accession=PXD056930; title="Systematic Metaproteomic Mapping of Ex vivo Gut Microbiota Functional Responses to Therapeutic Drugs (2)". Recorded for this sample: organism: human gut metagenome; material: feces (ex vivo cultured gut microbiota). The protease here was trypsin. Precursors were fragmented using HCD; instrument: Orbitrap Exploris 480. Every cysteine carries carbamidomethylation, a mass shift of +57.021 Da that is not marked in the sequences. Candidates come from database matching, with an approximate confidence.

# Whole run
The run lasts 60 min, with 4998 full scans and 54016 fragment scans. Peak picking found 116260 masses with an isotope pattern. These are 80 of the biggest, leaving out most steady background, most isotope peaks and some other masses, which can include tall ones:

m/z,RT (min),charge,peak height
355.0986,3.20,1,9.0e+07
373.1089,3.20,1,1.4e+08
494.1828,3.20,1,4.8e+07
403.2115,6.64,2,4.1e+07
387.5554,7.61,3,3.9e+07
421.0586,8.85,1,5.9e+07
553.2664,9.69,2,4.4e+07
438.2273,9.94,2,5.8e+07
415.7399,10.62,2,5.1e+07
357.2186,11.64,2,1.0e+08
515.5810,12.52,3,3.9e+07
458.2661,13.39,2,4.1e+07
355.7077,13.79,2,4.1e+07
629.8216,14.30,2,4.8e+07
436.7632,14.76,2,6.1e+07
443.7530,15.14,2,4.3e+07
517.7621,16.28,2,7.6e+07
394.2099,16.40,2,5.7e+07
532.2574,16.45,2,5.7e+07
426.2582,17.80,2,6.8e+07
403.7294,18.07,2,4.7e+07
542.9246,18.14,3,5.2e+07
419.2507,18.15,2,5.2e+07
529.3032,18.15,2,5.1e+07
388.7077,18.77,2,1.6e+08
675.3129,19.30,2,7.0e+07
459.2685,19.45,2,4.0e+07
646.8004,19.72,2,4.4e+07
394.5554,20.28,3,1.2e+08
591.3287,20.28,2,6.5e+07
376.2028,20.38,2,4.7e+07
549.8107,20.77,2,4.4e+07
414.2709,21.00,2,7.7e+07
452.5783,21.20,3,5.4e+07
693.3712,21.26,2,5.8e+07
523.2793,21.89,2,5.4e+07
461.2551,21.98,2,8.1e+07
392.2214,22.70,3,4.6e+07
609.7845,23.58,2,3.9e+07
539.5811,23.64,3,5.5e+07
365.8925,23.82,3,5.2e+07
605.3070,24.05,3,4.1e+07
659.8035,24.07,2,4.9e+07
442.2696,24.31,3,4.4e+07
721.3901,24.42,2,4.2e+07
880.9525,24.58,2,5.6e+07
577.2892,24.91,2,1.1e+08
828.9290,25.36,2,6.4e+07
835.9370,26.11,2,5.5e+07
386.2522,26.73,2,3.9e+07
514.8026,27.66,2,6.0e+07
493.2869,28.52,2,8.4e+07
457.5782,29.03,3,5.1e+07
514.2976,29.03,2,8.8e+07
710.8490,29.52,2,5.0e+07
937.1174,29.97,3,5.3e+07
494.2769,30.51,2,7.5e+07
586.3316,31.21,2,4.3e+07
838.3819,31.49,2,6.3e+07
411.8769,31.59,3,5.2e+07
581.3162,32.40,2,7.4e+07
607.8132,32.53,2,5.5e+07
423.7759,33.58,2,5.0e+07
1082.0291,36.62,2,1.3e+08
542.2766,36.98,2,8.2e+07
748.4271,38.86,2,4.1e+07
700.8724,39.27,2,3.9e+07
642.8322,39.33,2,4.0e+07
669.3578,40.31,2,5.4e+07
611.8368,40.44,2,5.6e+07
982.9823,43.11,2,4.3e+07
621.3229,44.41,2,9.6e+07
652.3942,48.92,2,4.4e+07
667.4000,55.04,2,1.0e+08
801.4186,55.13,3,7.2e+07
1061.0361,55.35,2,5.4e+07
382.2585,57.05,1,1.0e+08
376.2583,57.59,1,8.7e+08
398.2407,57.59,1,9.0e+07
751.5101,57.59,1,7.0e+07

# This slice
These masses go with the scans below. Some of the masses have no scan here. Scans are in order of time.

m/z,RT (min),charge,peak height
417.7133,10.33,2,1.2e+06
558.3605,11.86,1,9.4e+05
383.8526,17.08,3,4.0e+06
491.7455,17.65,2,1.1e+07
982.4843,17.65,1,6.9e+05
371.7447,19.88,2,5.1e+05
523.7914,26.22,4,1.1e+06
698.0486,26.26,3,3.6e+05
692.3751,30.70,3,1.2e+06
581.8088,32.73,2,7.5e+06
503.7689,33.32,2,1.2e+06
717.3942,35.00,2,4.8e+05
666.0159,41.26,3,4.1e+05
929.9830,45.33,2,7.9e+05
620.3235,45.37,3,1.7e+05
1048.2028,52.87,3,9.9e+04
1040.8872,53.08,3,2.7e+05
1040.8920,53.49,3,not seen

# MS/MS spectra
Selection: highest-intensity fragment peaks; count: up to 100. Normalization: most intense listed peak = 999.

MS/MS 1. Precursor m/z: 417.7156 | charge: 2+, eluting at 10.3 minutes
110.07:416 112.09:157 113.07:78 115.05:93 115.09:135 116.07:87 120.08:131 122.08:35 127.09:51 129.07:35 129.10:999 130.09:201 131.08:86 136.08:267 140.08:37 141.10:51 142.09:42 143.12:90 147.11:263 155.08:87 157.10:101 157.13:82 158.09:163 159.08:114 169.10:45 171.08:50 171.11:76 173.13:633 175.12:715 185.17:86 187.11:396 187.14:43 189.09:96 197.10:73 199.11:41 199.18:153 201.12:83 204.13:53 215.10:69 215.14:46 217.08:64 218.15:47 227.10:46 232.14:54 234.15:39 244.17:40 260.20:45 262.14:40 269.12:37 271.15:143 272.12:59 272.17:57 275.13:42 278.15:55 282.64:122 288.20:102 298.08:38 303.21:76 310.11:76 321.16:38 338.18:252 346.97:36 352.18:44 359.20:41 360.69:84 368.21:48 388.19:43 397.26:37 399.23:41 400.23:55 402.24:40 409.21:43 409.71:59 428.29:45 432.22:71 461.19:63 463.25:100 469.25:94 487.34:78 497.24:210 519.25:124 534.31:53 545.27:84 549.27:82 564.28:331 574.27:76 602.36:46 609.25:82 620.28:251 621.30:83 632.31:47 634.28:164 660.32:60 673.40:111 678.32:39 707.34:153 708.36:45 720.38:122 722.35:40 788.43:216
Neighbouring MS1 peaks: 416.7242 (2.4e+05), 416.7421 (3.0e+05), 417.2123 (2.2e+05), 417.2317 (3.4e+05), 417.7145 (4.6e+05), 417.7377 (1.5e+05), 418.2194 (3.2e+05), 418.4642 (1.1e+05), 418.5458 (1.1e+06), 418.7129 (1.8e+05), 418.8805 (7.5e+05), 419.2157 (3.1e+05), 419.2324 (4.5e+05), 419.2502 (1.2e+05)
Proposed peptides: {"GGRPEYR": "90%"}
Annotated peaks: imm R-NH3 (112.09) | b2 (115.05) | imm Y (136.08) | y1-NH3 (158.09) | y1 (175.12) | b3 (271.15) | y4++ (282.64) | y2-NH3 (321.16) | y2 (338.18) | y5-NH3++ (352.18) | y5++ (360.69) | b4 (368.21) | a5 (469.25) | b5 (497.24) | y4 (564.28) | y5 (720.38)

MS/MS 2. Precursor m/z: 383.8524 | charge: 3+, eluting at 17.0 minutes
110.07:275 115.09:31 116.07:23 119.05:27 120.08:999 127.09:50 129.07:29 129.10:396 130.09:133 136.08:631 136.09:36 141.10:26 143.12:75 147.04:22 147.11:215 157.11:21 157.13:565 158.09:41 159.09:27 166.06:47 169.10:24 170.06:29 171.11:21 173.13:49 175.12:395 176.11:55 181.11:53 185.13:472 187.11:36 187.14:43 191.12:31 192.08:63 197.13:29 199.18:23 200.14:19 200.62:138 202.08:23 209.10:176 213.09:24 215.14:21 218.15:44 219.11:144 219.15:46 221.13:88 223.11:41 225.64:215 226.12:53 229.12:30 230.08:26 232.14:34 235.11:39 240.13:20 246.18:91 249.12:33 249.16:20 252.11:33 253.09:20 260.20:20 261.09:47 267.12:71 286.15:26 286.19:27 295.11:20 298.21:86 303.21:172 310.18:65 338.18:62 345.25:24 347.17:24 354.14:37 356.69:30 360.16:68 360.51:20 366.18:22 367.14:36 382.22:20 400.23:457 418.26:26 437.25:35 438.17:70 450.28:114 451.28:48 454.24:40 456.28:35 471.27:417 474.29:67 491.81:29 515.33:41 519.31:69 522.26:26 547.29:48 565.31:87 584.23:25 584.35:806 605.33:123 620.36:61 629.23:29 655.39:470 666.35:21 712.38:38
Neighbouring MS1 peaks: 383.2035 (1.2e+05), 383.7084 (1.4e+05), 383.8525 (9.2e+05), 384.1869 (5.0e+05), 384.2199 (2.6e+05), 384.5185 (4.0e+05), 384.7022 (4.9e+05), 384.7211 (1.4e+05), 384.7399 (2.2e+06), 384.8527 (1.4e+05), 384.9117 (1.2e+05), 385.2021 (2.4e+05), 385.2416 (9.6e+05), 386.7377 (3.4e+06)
Proposed peptides: {"AHNDFDFKR": "99%"}
Annotated peaks: imm H (110.07) | imm F (120.08) | y1-H2O (157.11) | y1-NH3 (158.09) | y1 (175.12) | a2 (181.11) | b2 (209.10) | y3++ (225.64) | y2-NH3 (286.19) | y2 (303.21) | y5++ (356.69) | int HND (367.14) | b4 (438.17) | y3 (450.28) | y4-H2O (547.29) | y4 (565.31) | y5 (712.38)

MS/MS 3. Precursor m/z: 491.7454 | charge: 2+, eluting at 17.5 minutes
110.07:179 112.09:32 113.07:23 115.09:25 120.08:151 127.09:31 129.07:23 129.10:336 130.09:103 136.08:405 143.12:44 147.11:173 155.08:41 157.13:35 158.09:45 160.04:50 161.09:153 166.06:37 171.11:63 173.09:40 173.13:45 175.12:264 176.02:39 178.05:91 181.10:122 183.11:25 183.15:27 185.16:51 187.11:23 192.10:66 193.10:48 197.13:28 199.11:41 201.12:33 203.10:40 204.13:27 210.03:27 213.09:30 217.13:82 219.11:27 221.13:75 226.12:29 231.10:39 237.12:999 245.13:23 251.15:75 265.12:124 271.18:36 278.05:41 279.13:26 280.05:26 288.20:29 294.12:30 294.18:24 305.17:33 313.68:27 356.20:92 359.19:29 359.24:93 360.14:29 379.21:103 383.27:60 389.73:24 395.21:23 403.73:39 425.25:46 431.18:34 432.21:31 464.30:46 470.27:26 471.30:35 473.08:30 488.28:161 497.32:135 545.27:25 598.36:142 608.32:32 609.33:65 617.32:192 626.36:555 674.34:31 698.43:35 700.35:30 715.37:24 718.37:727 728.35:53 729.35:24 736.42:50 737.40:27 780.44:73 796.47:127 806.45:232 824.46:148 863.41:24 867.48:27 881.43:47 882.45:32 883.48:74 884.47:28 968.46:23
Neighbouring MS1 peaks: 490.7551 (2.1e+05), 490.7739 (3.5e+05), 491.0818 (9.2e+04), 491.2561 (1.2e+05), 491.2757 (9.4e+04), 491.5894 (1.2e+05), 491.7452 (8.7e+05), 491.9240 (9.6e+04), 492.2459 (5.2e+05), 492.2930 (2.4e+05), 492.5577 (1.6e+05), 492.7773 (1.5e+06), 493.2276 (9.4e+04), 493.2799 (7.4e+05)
Proposed peptides: {"TYTEEALR": "99%"}
Annotated peaks: imm R-NH3 (112.09) | imm Y (136.08) | y1-NH3 (158.09) | y1 (175.12) | a2 (237.12) | b2 (265.12) | y2-NH3 (271.18) | y2 (288.20) | y3 (359.24) | int TEE (360.14) | int TEEA (431.18) | y7-H2O++ (432.21) | y4-H2O (470.27) | y4 (488.28) | y5 (617.32) | y6 (718.37) | y7 (881.43)

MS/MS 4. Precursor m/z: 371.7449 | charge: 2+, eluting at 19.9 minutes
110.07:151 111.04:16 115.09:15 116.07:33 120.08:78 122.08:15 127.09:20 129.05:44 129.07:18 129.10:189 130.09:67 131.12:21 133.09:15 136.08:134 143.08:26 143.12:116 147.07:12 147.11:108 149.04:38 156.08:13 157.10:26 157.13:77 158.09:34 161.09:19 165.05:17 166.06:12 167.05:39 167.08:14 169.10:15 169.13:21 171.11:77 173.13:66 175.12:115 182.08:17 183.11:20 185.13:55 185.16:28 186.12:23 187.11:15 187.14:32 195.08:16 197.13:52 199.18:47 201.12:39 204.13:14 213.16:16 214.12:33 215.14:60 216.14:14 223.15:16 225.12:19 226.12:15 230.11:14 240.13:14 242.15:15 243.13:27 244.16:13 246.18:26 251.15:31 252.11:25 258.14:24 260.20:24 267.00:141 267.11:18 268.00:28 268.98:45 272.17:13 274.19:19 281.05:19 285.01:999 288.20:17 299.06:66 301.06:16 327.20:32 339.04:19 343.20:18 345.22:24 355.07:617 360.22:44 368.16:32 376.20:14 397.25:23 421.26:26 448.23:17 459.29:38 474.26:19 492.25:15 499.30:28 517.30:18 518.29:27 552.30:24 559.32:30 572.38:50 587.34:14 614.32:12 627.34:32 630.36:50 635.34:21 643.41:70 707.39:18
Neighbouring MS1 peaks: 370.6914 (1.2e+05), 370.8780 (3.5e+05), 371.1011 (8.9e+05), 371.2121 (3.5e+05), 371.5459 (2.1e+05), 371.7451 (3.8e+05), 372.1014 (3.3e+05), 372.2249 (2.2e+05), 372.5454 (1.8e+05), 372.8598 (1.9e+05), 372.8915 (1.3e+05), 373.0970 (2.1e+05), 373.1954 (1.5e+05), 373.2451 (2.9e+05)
Proposed peptides: {"VALVNVK": "90%"}
Annotated peaks: y1-H2O (129.10) | y1-NH3 (130.09) | a2 (143.12) | y1 (147.11) | b2 (171.11) | y2 (246.18) | y3-NH3 (343.20) | y3 (360.22) | y4 (459.29) | y5 (572.38) | y6 (643.41)

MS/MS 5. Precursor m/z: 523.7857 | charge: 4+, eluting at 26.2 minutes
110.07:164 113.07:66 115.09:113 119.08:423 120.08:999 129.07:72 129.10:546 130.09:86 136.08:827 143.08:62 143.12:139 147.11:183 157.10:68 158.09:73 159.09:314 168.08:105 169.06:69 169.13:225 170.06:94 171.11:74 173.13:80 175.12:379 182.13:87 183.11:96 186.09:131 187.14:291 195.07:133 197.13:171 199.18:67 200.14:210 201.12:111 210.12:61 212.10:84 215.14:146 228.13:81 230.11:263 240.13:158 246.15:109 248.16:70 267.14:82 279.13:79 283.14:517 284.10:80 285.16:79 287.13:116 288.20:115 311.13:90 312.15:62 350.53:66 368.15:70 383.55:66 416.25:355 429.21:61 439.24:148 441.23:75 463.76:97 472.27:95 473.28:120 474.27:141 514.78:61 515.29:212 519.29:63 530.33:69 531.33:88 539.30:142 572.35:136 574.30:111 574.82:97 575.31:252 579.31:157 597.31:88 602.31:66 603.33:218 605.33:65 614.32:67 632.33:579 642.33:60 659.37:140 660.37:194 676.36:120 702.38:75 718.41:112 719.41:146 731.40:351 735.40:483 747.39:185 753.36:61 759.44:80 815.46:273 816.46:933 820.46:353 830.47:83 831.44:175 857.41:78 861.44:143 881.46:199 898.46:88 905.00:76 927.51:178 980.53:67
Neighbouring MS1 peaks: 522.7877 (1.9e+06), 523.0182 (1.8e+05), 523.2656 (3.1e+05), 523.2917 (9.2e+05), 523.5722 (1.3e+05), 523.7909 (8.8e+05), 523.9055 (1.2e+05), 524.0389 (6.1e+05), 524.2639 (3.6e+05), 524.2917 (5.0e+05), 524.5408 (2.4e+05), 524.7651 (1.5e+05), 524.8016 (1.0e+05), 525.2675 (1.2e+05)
Proposed peptides: {"QGVPCLRPEKPVVGTGIER": "99%"}
Annotated peaks: a2 (158.09) | b2-H2O (168.08) | b2-NH3 (169.06) | y1 (175.12) | b2 (186.09) | b3-H2O (267.14) | b3 (285.16) | y2-NH3 (287.13) | y4 (474.27) | p-H2O++++ (519.29) | b10-H2O++ (574.30) | y5 (575.31) | y16+++ (603.33) | y6-H2O (614.32) | y6 (632.33) | y13++ (719.41) | y7 (731.40) | y8 (830.47)

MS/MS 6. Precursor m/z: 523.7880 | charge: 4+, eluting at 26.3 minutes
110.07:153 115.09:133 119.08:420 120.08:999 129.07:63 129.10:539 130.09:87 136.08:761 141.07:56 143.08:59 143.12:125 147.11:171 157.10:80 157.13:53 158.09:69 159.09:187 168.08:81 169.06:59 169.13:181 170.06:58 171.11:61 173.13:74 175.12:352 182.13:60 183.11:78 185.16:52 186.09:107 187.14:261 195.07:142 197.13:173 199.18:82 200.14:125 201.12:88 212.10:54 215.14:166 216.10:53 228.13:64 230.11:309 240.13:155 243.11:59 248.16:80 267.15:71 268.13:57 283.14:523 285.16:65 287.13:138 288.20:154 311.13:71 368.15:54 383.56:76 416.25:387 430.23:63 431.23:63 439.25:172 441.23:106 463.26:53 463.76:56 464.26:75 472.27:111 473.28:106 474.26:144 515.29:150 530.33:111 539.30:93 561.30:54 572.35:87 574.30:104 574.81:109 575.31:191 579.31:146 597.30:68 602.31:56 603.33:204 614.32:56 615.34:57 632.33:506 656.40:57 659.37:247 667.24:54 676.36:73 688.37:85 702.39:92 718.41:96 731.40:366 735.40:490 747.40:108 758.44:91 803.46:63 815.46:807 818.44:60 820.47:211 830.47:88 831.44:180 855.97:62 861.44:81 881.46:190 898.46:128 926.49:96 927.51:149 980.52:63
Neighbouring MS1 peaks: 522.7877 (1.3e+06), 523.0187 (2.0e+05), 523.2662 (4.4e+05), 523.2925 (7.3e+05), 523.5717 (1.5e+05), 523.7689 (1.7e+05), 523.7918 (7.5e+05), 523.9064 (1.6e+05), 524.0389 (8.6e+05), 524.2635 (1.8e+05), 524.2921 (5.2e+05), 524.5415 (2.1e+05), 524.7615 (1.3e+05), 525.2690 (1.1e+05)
Same precursor as scan 5 and at about the same time. The peaks in common include that scan's b3, y1, y4, y5, y6, y7, y8 and y16+++.
Proposed peptides: {"QGVPCLRPEKPVVGTGIER": "99%"}
Annotated peaks: a2 (158.09) | b2-H2O (168.08) | b2-NH3 (169.06) | y1 (175.12) | b2 (186.09) | b3-H2O (267.15) | b3-NH3 (268.13) | b3 (285.16) | y2-NH3 (287.13) | y9++ (464.26) | y4 (474.26) | b10-H2O++ (574.30) | y5 (575.31) | y16+++ (603.33) | y6-H2O (614.32) | y6 (632.33) | y7 (731.40) | y8 (830.47) | y15++ (855.97)

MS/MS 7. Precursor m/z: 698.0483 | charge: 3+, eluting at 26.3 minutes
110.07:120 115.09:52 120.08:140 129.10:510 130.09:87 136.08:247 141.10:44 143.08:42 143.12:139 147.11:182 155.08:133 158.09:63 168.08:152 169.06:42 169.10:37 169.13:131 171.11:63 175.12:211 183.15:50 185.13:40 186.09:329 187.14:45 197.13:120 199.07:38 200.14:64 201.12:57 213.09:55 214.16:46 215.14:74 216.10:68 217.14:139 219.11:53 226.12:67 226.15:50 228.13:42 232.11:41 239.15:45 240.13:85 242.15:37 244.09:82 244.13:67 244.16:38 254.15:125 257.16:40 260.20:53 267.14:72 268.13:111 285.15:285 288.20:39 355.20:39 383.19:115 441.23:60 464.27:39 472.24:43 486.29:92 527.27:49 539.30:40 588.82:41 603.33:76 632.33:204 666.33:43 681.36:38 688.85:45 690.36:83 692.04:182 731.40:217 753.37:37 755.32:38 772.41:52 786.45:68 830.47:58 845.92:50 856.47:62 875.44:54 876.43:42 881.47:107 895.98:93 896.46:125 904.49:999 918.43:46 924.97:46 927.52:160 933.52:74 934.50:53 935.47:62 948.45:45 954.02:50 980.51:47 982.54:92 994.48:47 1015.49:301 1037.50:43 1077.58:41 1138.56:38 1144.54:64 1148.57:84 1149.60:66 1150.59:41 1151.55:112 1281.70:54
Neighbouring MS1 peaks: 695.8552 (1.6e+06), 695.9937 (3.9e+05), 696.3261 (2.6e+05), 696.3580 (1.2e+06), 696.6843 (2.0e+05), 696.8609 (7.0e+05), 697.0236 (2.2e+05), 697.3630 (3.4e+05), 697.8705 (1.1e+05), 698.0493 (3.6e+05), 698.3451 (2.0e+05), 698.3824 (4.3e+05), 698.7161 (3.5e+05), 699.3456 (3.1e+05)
Same neutral mass as scan 6, in a different charge state and at about the same time. Recurring here: scan 6's b2, b3, y1, y6, y7, y8, y9++ and y16+++.
Proposed peptides: {"QGVPCLRPEKPVVGTGIER": "99%"}
Annotated peaks: a2 (158.09) | b2-H2O (168.08) | b2-NH3 (169.06) | y1 (175.12) | b2 (186.09) | int GTG (216.10) | int GVP (254.15) | a3 (257.16) | b3-H2O (267.14) | b3-NH3 (268.13) | b3 (285.15) | int PEK (355.20) | y9++ (464.27) | y16+++ (603.33) | y6 (632.33) | b12++ (681.36) | p-H2O+++ (692.04) | y7 (731.40) | int PCLRPE (753.37) | y8 (830.47) | y16-NH3++ (895.98) | y16++ (904.49) | y9 (927.52) | y17++ (954.02) | y18++ (982.54) | b9 (1037.50) | b10-NH3 (1148.57) | y12 (1281.70)

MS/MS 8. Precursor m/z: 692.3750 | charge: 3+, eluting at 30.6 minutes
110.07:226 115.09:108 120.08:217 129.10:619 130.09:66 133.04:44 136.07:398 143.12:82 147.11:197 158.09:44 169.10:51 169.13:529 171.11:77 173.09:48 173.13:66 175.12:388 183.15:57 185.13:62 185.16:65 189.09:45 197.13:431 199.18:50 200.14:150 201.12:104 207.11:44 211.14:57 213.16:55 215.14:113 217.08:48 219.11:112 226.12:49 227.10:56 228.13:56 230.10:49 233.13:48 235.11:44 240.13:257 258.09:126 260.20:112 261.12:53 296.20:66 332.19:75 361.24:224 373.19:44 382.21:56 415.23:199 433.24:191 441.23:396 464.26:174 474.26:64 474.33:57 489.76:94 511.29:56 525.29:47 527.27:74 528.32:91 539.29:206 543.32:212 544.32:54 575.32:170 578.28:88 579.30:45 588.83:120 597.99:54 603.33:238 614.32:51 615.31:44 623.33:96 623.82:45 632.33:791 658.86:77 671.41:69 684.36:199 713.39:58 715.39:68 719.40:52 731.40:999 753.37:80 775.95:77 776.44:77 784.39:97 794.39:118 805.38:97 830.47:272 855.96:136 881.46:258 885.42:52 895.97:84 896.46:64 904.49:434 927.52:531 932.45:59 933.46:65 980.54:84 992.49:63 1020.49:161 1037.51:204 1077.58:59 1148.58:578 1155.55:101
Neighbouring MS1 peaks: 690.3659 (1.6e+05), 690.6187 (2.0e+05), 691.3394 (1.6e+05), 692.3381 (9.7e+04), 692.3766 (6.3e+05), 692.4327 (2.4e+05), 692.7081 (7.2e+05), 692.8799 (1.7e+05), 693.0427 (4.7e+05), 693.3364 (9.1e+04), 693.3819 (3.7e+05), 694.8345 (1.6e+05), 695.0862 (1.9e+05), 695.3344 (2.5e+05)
Compared with scan 5, the neutral mass is about 17.01 Da lighter. Shared peaks include scan 5's y1, y4, y5, y6, y7, y8, y13++ and y16+++.
Proposed peptides: {"(-17.03)-QGVPCLRPEKPVVGTGIER": "99%"}
Annotated peaks: imm C(cam) (133.04) | y1-NH3 (158.09) | y1 (175.12) | a3 (240.13) | int PVV (296.20) | y9++ (464.26) | y4 (474.26) | int RPEK (511.29) | int PCLR (527.27) | y5 (575.32) | y16+++ (603.33) | y6-H2O (614.32) | y6 (632.33) | y7-H2O (713.39) | y13++ (719.40) | y7 (731.40) | int PCLRPE (753.37) | y14++ (775.95) | b7 (794.39) | y8 (830.47) | y15++ (855.96) | y16-NH3++ (895.97) | y16++ (904.49) | y9 (927.52) | a9 (992.49) | b9 (1020.49) | b10 (1148.58)

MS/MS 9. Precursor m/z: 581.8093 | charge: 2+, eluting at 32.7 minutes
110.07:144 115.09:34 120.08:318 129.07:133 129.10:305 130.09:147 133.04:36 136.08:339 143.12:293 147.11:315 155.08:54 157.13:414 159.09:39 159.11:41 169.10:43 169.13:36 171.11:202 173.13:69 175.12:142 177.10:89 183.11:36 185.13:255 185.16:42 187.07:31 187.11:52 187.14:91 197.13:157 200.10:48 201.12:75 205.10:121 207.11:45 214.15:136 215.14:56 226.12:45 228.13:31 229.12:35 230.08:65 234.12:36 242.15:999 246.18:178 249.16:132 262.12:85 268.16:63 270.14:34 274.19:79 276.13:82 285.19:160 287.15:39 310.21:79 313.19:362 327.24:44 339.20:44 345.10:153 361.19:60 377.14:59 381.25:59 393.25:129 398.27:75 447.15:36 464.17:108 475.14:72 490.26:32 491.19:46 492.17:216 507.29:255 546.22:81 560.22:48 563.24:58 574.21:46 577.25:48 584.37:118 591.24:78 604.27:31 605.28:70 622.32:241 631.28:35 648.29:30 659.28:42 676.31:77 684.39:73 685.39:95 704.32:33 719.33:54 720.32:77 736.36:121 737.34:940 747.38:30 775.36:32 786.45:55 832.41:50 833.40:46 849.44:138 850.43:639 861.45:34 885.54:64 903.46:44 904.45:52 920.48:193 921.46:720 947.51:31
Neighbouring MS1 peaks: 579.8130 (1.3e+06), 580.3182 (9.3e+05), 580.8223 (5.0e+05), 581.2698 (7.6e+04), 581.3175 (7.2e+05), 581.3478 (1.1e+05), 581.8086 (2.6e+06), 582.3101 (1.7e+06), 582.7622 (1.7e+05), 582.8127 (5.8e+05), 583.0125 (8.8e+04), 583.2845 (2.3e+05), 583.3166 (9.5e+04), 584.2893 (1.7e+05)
Proposed peptides: unidentified
Several fragments fit a peptide of similar m/z: AGIALNDNFVK/2 at m/z 581.32, with b2 (129.07) | y1 (147.11) | b3 (242.15) | y2 (246.18) | b4 (313.19) | y3 (393.25) | y4 (507.29) | y5 (622.32) | y6 (736.36) | y7 (849.44)

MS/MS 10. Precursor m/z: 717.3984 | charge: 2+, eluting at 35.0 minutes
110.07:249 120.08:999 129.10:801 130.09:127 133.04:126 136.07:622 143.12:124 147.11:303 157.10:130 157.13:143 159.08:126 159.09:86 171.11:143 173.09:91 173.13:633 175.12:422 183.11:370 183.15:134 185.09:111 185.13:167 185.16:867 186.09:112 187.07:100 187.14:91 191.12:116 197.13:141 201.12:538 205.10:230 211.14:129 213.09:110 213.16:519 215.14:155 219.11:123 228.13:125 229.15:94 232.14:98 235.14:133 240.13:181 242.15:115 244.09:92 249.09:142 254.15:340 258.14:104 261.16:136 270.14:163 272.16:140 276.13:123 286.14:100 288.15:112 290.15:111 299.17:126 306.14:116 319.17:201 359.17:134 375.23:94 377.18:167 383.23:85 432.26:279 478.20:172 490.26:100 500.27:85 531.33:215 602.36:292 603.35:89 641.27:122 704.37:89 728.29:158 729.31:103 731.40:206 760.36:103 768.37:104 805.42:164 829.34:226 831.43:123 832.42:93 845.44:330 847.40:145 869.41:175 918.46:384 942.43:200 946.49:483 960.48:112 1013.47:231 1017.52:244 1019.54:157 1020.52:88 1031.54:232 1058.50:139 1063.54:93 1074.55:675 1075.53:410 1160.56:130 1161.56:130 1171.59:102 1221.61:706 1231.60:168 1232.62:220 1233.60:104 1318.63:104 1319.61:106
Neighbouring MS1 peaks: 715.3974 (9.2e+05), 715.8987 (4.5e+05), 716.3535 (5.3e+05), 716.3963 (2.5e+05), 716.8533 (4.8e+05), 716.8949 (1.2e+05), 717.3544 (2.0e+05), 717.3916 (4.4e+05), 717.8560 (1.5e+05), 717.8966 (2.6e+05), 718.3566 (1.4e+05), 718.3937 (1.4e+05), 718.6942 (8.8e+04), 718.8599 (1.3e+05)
Proposed peptides: {"LVFGATNEAVLSGR": "90%"}
Annotated peaks: imm F (120.08) | y1 (175.12) | a2 (185.16) | b2 (213.16) | y2 (232.14) | int LSG-H2O (240.13) | int LSG (258.14) | int FGA (276.13) | y3 (319.17) | int FGAT (377.18) | y4 (432.26) | y10-H2O++ (500.27) | y5 (531.33) | y6 (602.36) | y7 (731.40) | y8 (845.44) | y9 (946.49) | y10 (1017.52) | y11 (1074.55) | y12 (1221.61)
Likely interfering peptide: ISAFALTSYGCNK/2 at m/z 716.35, with y1 (147.11) | b2 (201.12) | y2 (261.16) | y4 (478.20) | b5 (490.26) | y5 (641.27) | y7 (829.34) | y8 (942.43) | y9 (1013.47)

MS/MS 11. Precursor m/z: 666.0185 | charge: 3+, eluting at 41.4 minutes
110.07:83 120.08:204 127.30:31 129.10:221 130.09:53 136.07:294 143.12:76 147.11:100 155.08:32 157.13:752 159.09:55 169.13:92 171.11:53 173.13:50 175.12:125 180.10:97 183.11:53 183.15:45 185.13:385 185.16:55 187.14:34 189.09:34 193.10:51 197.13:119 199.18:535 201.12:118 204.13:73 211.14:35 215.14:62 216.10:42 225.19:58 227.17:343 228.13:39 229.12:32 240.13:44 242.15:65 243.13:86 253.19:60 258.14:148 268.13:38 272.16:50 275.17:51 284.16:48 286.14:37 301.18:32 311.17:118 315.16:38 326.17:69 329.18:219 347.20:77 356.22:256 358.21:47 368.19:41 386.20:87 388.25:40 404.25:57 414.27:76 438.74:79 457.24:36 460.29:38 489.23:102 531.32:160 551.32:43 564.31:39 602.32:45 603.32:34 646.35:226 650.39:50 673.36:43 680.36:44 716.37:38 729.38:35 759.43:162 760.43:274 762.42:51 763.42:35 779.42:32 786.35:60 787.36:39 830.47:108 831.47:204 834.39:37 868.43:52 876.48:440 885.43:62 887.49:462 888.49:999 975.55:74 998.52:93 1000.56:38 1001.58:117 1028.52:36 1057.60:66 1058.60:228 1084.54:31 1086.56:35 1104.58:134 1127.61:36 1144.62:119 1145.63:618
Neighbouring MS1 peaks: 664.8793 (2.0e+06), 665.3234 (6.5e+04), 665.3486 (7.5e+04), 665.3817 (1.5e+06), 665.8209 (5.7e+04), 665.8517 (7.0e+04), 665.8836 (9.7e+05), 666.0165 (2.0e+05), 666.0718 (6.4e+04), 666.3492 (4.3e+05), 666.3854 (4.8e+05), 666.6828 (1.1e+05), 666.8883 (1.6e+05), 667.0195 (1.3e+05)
Proposed peptides: {"ALDKNDEVIGYQFVSLGK": "60%"}
Annotated peaks: imm F (120.08) | y1-H2O (129.10) | y1-NH3 (130.09) | imm Y (136.07) | y1 (147.11) | a2 (157.13) | b2 (185.13) | y2 (204.13) | int SLG-H2O (240.13) | int SLG (258.14) | a3 (272.16) | y4 (404.25) | y6 (650.39) | y7-H2O (760.43) | b7 (786.35) | b8 (885.43) | b9 (998.52)

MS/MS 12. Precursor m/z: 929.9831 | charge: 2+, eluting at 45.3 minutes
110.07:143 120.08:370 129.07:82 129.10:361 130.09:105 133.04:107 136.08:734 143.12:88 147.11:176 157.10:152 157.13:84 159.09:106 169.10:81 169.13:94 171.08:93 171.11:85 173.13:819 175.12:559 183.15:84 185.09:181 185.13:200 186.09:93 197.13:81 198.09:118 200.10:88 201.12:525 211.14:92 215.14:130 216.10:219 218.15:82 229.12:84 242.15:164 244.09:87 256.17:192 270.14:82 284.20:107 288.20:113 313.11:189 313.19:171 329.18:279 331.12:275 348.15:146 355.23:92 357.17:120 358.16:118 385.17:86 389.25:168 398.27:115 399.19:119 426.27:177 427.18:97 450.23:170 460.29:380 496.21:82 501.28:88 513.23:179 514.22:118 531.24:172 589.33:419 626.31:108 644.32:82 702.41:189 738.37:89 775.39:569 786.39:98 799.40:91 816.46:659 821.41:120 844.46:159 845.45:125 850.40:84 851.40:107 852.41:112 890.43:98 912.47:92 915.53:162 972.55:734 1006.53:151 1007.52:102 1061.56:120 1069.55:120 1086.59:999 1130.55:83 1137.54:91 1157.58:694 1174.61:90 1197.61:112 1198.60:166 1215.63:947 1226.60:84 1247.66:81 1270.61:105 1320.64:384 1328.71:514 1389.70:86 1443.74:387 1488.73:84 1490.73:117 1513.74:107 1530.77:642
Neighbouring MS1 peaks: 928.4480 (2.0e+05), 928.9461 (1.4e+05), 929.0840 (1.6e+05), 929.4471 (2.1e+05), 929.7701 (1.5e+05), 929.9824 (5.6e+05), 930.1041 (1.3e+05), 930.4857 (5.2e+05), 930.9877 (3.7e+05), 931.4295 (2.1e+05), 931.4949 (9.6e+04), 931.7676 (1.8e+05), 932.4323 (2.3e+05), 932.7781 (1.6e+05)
Proposed peptides: {"SLQSDLENGVNLEATIR": "99%"}
Annotated peaks: int GV-CO (129.10) | int GV (157.10) | a2 (173.13) | y1 (175.12) | int TI-H2O (197.13) | int QS-H2O (198.09) | b2 (201.12) | int TI (215.14) | int QS (216.10) | int DL (229.12) | int LQ (242.15) | int EN (244.09) | y2 (288.20) | int QSD-H2O (313.11) | b3 (329.18) | int QSD (331.12) | int LEN (357.17) | int DLE (358.16) | y3 (389.25) | b4-NH3 (399.19) | y4 (460.29) | b5-H2O (513.23) | b5-NH3 (514.22) | b5 (531.24) | y5 (589.33) | b6-H2O (626.31) | b6 (644.32) | y6 (702.41) | y7 (816.46) | y15-NH3++ (821.41) | y8 (915.53) | y9 (972.55) | y10-NH3 (1069.55) | y10 (1086.59) | y11-H2O (1197.61) | y11-NH3 (1198.60) | y11 (1215.63) | b12 (1270.61) | y12 (1328.71) | y13 (1443.74) | y14-NH3 (1513.74) | y14 (1530.77)

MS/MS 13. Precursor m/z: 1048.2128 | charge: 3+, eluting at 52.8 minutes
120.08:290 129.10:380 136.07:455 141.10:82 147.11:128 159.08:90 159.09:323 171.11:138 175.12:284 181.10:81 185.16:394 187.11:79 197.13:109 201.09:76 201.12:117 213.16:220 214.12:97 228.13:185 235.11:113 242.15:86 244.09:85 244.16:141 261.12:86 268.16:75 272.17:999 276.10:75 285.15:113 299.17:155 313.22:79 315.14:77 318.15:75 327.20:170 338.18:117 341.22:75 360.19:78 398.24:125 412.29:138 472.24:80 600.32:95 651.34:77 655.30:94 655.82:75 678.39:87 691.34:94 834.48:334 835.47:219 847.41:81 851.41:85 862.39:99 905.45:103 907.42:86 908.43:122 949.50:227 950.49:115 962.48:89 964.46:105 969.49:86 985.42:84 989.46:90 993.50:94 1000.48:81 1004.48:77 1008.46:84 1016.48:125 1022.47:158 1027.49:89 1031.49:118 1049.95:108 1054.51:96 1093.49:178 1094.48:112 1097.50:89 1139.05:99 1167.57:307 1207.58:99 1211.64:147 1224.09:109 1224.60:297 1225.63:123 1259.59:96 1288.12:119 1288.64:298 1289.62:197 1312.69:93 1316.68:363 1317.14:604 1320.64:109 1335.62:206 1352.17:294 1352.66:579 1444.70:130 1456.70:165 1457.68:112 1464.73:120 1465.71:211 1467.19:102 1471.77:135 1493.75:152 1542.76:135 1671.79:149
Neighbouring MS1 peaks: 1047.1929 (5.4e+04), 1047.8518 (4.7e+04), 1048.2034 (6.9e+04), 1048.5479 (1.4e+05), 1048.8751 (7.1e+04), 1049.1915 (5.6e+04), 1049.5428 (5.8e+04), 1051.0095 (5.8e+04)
Proposed peptides: {"VLGGLAGGAIGGLAGDAVGGSGTTYVDGVQLVYR and a sodium ion in place of a proton (+21.982 Da), position not fixed by the fragments": "40%"}
Annotated peaks: imm Y (136.07) | y1 (175.12) | a2 (185.16) | b2 (213.16) | int VGG (214.12) | int LGG (228.13) | int GLA (242.15) | int GVQ (285.15) | int GGLA (299.17) | b4 (327.20) | y2 (338.18) | int GVQL (398.24) | y5 (678.39) | y7 (834.48) | y8 (949.50) | y23++ (1139.05) | y24++ (1167.57) | y10 (1211.64) | y25++ (1224.09) | y25++ 13C (1224.60) | y27++ (1288.12) | y11 (1312.69) | y29++ (1352.17) | y29++ 13C (1352.66) | y32-H2O++ (1456.70) | y32++ (1465.71) | b18 (1471.77) | y16 (1671.79)

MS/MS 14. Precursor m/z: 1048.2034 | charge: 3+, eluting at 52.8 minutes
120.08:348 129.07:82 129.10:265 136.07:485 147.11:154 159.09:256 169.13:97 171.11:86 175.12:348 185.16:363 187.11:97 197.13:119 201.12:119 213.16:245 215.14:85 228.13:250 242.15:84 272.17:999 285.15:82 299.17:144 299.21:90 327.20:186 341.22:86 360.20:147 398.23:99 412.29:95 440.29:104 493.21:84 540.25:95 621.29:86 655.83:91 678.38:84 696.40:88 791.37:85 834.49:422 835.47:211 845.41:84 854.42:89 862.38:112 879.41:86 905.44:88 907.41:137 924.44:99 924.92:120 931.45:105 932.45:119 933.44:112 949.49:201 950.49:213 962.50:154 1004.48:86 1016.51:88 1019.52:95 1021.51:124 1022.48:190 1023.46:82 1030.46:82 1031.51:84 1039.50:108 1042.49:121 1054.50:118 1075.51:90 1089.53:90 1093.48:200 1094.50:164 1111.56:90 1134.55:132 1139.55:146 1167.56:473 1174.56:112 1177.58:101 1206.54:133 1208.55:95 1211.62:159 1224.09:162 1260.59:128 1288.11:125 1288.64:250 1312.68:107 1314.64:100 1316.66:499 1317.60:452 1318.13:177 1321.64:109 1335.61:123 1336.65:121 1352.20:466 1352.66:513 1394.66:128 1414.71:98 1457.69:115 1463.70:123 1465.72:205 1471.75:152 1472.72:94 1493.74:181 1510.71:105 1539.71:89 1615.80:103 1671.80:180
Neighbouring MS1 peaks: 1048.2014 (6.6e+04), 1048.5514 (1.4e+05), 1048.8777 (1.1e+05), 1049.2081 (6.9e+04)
Proposed peptides: {"VLGGLAGGAIGGLAGDAVGGSGTTYVDGVQLVYR with a sodium ion in place of a proton (+21.982 Da) (unlocalised)": "40%"}
Annotated peaks: imm Y (136.07) | y1 (175.12) | a2 (185.16) | b2 (213.16) | int LGG (228.13) | int GLA (242.15) | int GVQ (285.15) | int GGLA (299.17) | a4 (299.21) | b4 (327.20) | int VQL (341.22) | a5 (412.29) | b5 (440.29) | y5 (678.38) | b9 (696.40) | y7 (834.49) | y8 (949.49) | y24++ (1167.56) | y10 (1211.62) | y25++ (1224.09) | y27++ (1288.11) | y11 (1312.68) | y28++ (1316.66) | y29++ (1352.20) | y32++ (1465.72) | b18 (1471.75) | y16 (1671.80)

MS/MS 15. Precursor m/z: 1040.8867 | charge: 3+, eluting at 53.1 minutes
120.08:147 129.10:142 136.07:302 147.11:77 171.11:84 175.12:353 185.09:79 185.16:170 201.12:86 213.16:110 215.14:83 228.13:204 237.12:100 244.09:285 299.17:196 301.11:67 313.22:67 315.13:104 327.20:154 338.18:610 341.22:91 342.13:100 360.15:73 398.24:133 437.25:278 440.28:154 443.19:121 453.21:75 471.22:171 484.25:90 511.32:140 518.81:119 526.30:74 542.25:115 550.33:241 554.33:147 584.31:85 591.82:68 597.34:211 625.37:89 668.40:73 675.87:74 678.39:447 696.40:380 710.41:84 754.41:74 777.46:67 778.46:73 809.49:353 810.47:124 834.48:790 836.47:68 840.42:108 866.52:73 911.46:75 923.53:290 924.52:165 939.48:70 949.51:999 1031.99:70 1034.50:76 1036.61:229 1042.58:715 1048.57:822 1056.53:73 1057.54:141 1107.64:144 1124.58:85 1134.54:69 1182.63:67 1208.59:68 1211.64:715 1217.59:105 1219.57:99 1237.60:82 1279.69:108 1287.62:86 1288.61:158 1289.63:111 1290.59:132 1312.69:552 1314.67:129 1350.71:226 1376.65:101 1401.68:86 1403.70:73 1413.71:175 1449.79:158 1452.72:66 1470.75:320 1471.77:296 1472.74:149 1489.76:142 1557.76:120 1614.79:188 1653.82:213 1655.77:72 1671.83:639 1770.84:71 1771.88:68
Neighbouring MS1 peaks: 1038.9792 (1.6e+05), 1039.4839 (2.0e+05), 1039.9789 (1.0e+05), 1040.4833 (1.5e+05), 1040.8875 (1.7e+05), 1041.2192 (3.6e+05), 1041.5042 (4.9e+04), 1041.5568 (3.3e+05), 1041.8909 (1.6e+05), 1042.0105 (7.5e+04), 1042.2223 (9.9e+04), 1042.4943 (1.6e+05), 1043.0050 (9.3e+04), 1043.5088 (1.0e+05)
Proposed peptides: {"VLGGLAGGAIGGLAGDAVGGSGTTYVDGVQLVYR": "99%"}
Annotated peaks: imm Y (136.07) | int LG (171.11) | y1 (175.12) | a2 (185.16) | b2 (213.16) | int VQ (228.13) | int AGD (244.09) | int GGLA (299.17) | int AGDA (315.13) | b4 (327.20) | y2 (338.18) | int VQL (341.22) | int GVQL (398.24) | y3 (437.25) | b5 (440.28) | b6 (511.32) | y4 (550.33) | b8 (625.37) | y5 (678.39) | b9 (696.40) | y6 (777.46) | b10 (809.49) | y7 (834.48) | b12 (923.53) | y8 (949.51) | y21-NH3++ (1034.50) | b13 (1036.61) | y9 (1048.57) | b14 (1107.64) | y10 (1211.64) | b16 (1279.69) | y11 (1312.69) | b17 (1350.71) | y12 (1413.71) | b18 (1449.79) | y13-H2O (1452.72) | y13 (1470.75) | y14 (1557.76) | y15 (1614.79) | y16-H2O (1653.82) | y16 (1671.83)

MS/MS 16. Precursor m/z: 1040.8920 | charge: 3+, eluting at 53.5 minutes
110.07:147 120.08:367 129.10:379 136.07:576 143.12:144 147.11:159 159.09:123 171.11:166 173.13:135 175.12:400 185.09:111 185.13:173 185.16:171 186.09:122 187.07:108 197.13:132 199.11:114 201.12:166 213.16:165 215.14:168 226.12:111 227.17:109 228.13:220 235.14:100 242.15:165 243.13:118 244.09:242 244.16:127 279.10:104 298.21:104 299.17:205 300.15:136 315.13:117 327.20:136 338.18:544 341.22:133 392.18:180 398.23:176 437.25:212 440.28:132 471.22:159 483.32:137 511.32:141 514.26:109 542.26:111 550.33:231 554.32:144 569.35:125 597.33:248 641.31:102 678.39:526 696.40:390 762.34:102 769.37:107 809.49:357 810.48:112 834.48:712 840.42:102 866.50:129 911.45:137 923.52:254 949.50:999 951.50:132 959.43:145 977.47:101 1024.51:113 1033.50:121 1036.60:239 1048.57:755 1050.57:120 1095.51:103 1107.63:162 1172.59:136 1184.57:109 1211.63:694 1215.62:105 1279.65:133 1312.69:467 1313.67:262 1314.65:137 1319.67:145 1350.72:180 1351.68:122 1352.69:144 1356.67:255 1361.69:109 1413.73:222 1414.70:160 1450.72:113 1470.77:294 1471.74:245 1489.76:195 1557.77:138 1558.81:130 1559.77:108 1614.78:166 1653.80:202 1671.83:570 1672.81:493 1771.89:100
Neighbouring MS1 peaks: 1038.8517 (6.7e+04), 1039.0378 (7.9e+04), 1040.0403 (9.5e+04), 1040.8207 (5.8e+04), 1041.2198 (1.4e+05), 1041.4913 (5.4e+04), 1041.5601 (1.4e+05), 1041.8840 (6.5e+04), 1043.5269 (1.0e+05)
Same precursor as scan 15 and at about the same time. Recurring here: scan 15's y9, y10, y11, y12, y13, y14, y15 and y16.
Proposed peptides: {"VLGGLAGGAIGGLAGDAVGGSGTTYVDGVQLVYR": "90%"}
Annotated peaks: imm Y (136.07) | int LG-CO (143.12) | int LG (171.11) | y1 (175.12) | int LA (185.13) | a2 (185.16) | int AGG (186.09) | int DA (187.07) | b2 (213.16) | int VQ (228.13) | int QL (242.15) | int AGD (244.09) | int GGLA (299.17) | int AGDA (315.13) | b4 (327.20) | y2 (338.18) | int VQL (341.22) | int GVQL (398.23) | y3 (437.25) | b5 (440.28) | a6 (483.32) | b6 (511.32) | y4 (550.33) | y10-H2O++ (597.33) | y5 (678.39) | b9 (696.40) | b10 (809.49) | y7 (834.48) | b11 (866.50) | b12 (923.52) | y8 (949.50) | b13 (1036.60) | y9 (1048.57) | b14 (1107.63) | y10 (1211.63) | y11 (1312.69) | b17 (1350.72) | y12 (1413.73) | y13 (1470.77) | y14 (1557.77) | y15 (1614.78) | y16-H2O (1653.80) | y16 (1671.83)

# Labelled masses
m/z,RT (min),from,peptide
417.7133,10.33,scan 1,GGRPEYR
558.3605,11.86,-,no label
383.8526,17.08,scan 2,AHNDFDFKR
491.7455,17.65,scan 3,TYTEEALR
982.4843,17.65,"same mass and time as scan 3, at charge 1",TYTEEALR
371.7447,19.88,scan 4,VALVNVK
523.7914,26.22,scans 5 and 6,QGVPCLRPEKPVVGTGIER
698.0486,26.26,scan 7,QGVPCLRPEKPVVGTGIER
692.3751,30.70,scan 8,(-17.03)-QGVPCLRPEKPVVGTGIER
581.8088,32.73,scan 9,no label
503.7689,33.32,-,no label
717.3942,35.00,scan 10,LVFGATNEAVLSGR
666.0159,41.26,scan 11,ALDKNDEVIGYQFVSLGK (uncertain)
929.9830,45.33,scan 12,SLQSDLENGVNLEATIR
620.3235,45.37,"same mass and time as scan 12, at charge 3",SLQSDLENGVNLEATIR
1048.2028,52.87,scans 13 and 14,VLGGLAGGAIGGLAGDAVGGSGTTYVDGVQLVYR with a sodium ion in place of a proton (+21.982 Da) (unlocalised) (only a guess)
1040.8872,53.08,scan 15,VLGGLAGGAIGGLAGDAVGGSGTTYVDGVQLVYR
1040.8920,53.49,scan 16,VLGGLAGGAIGGLAGDAVGGSGTTYVDGVQLVYR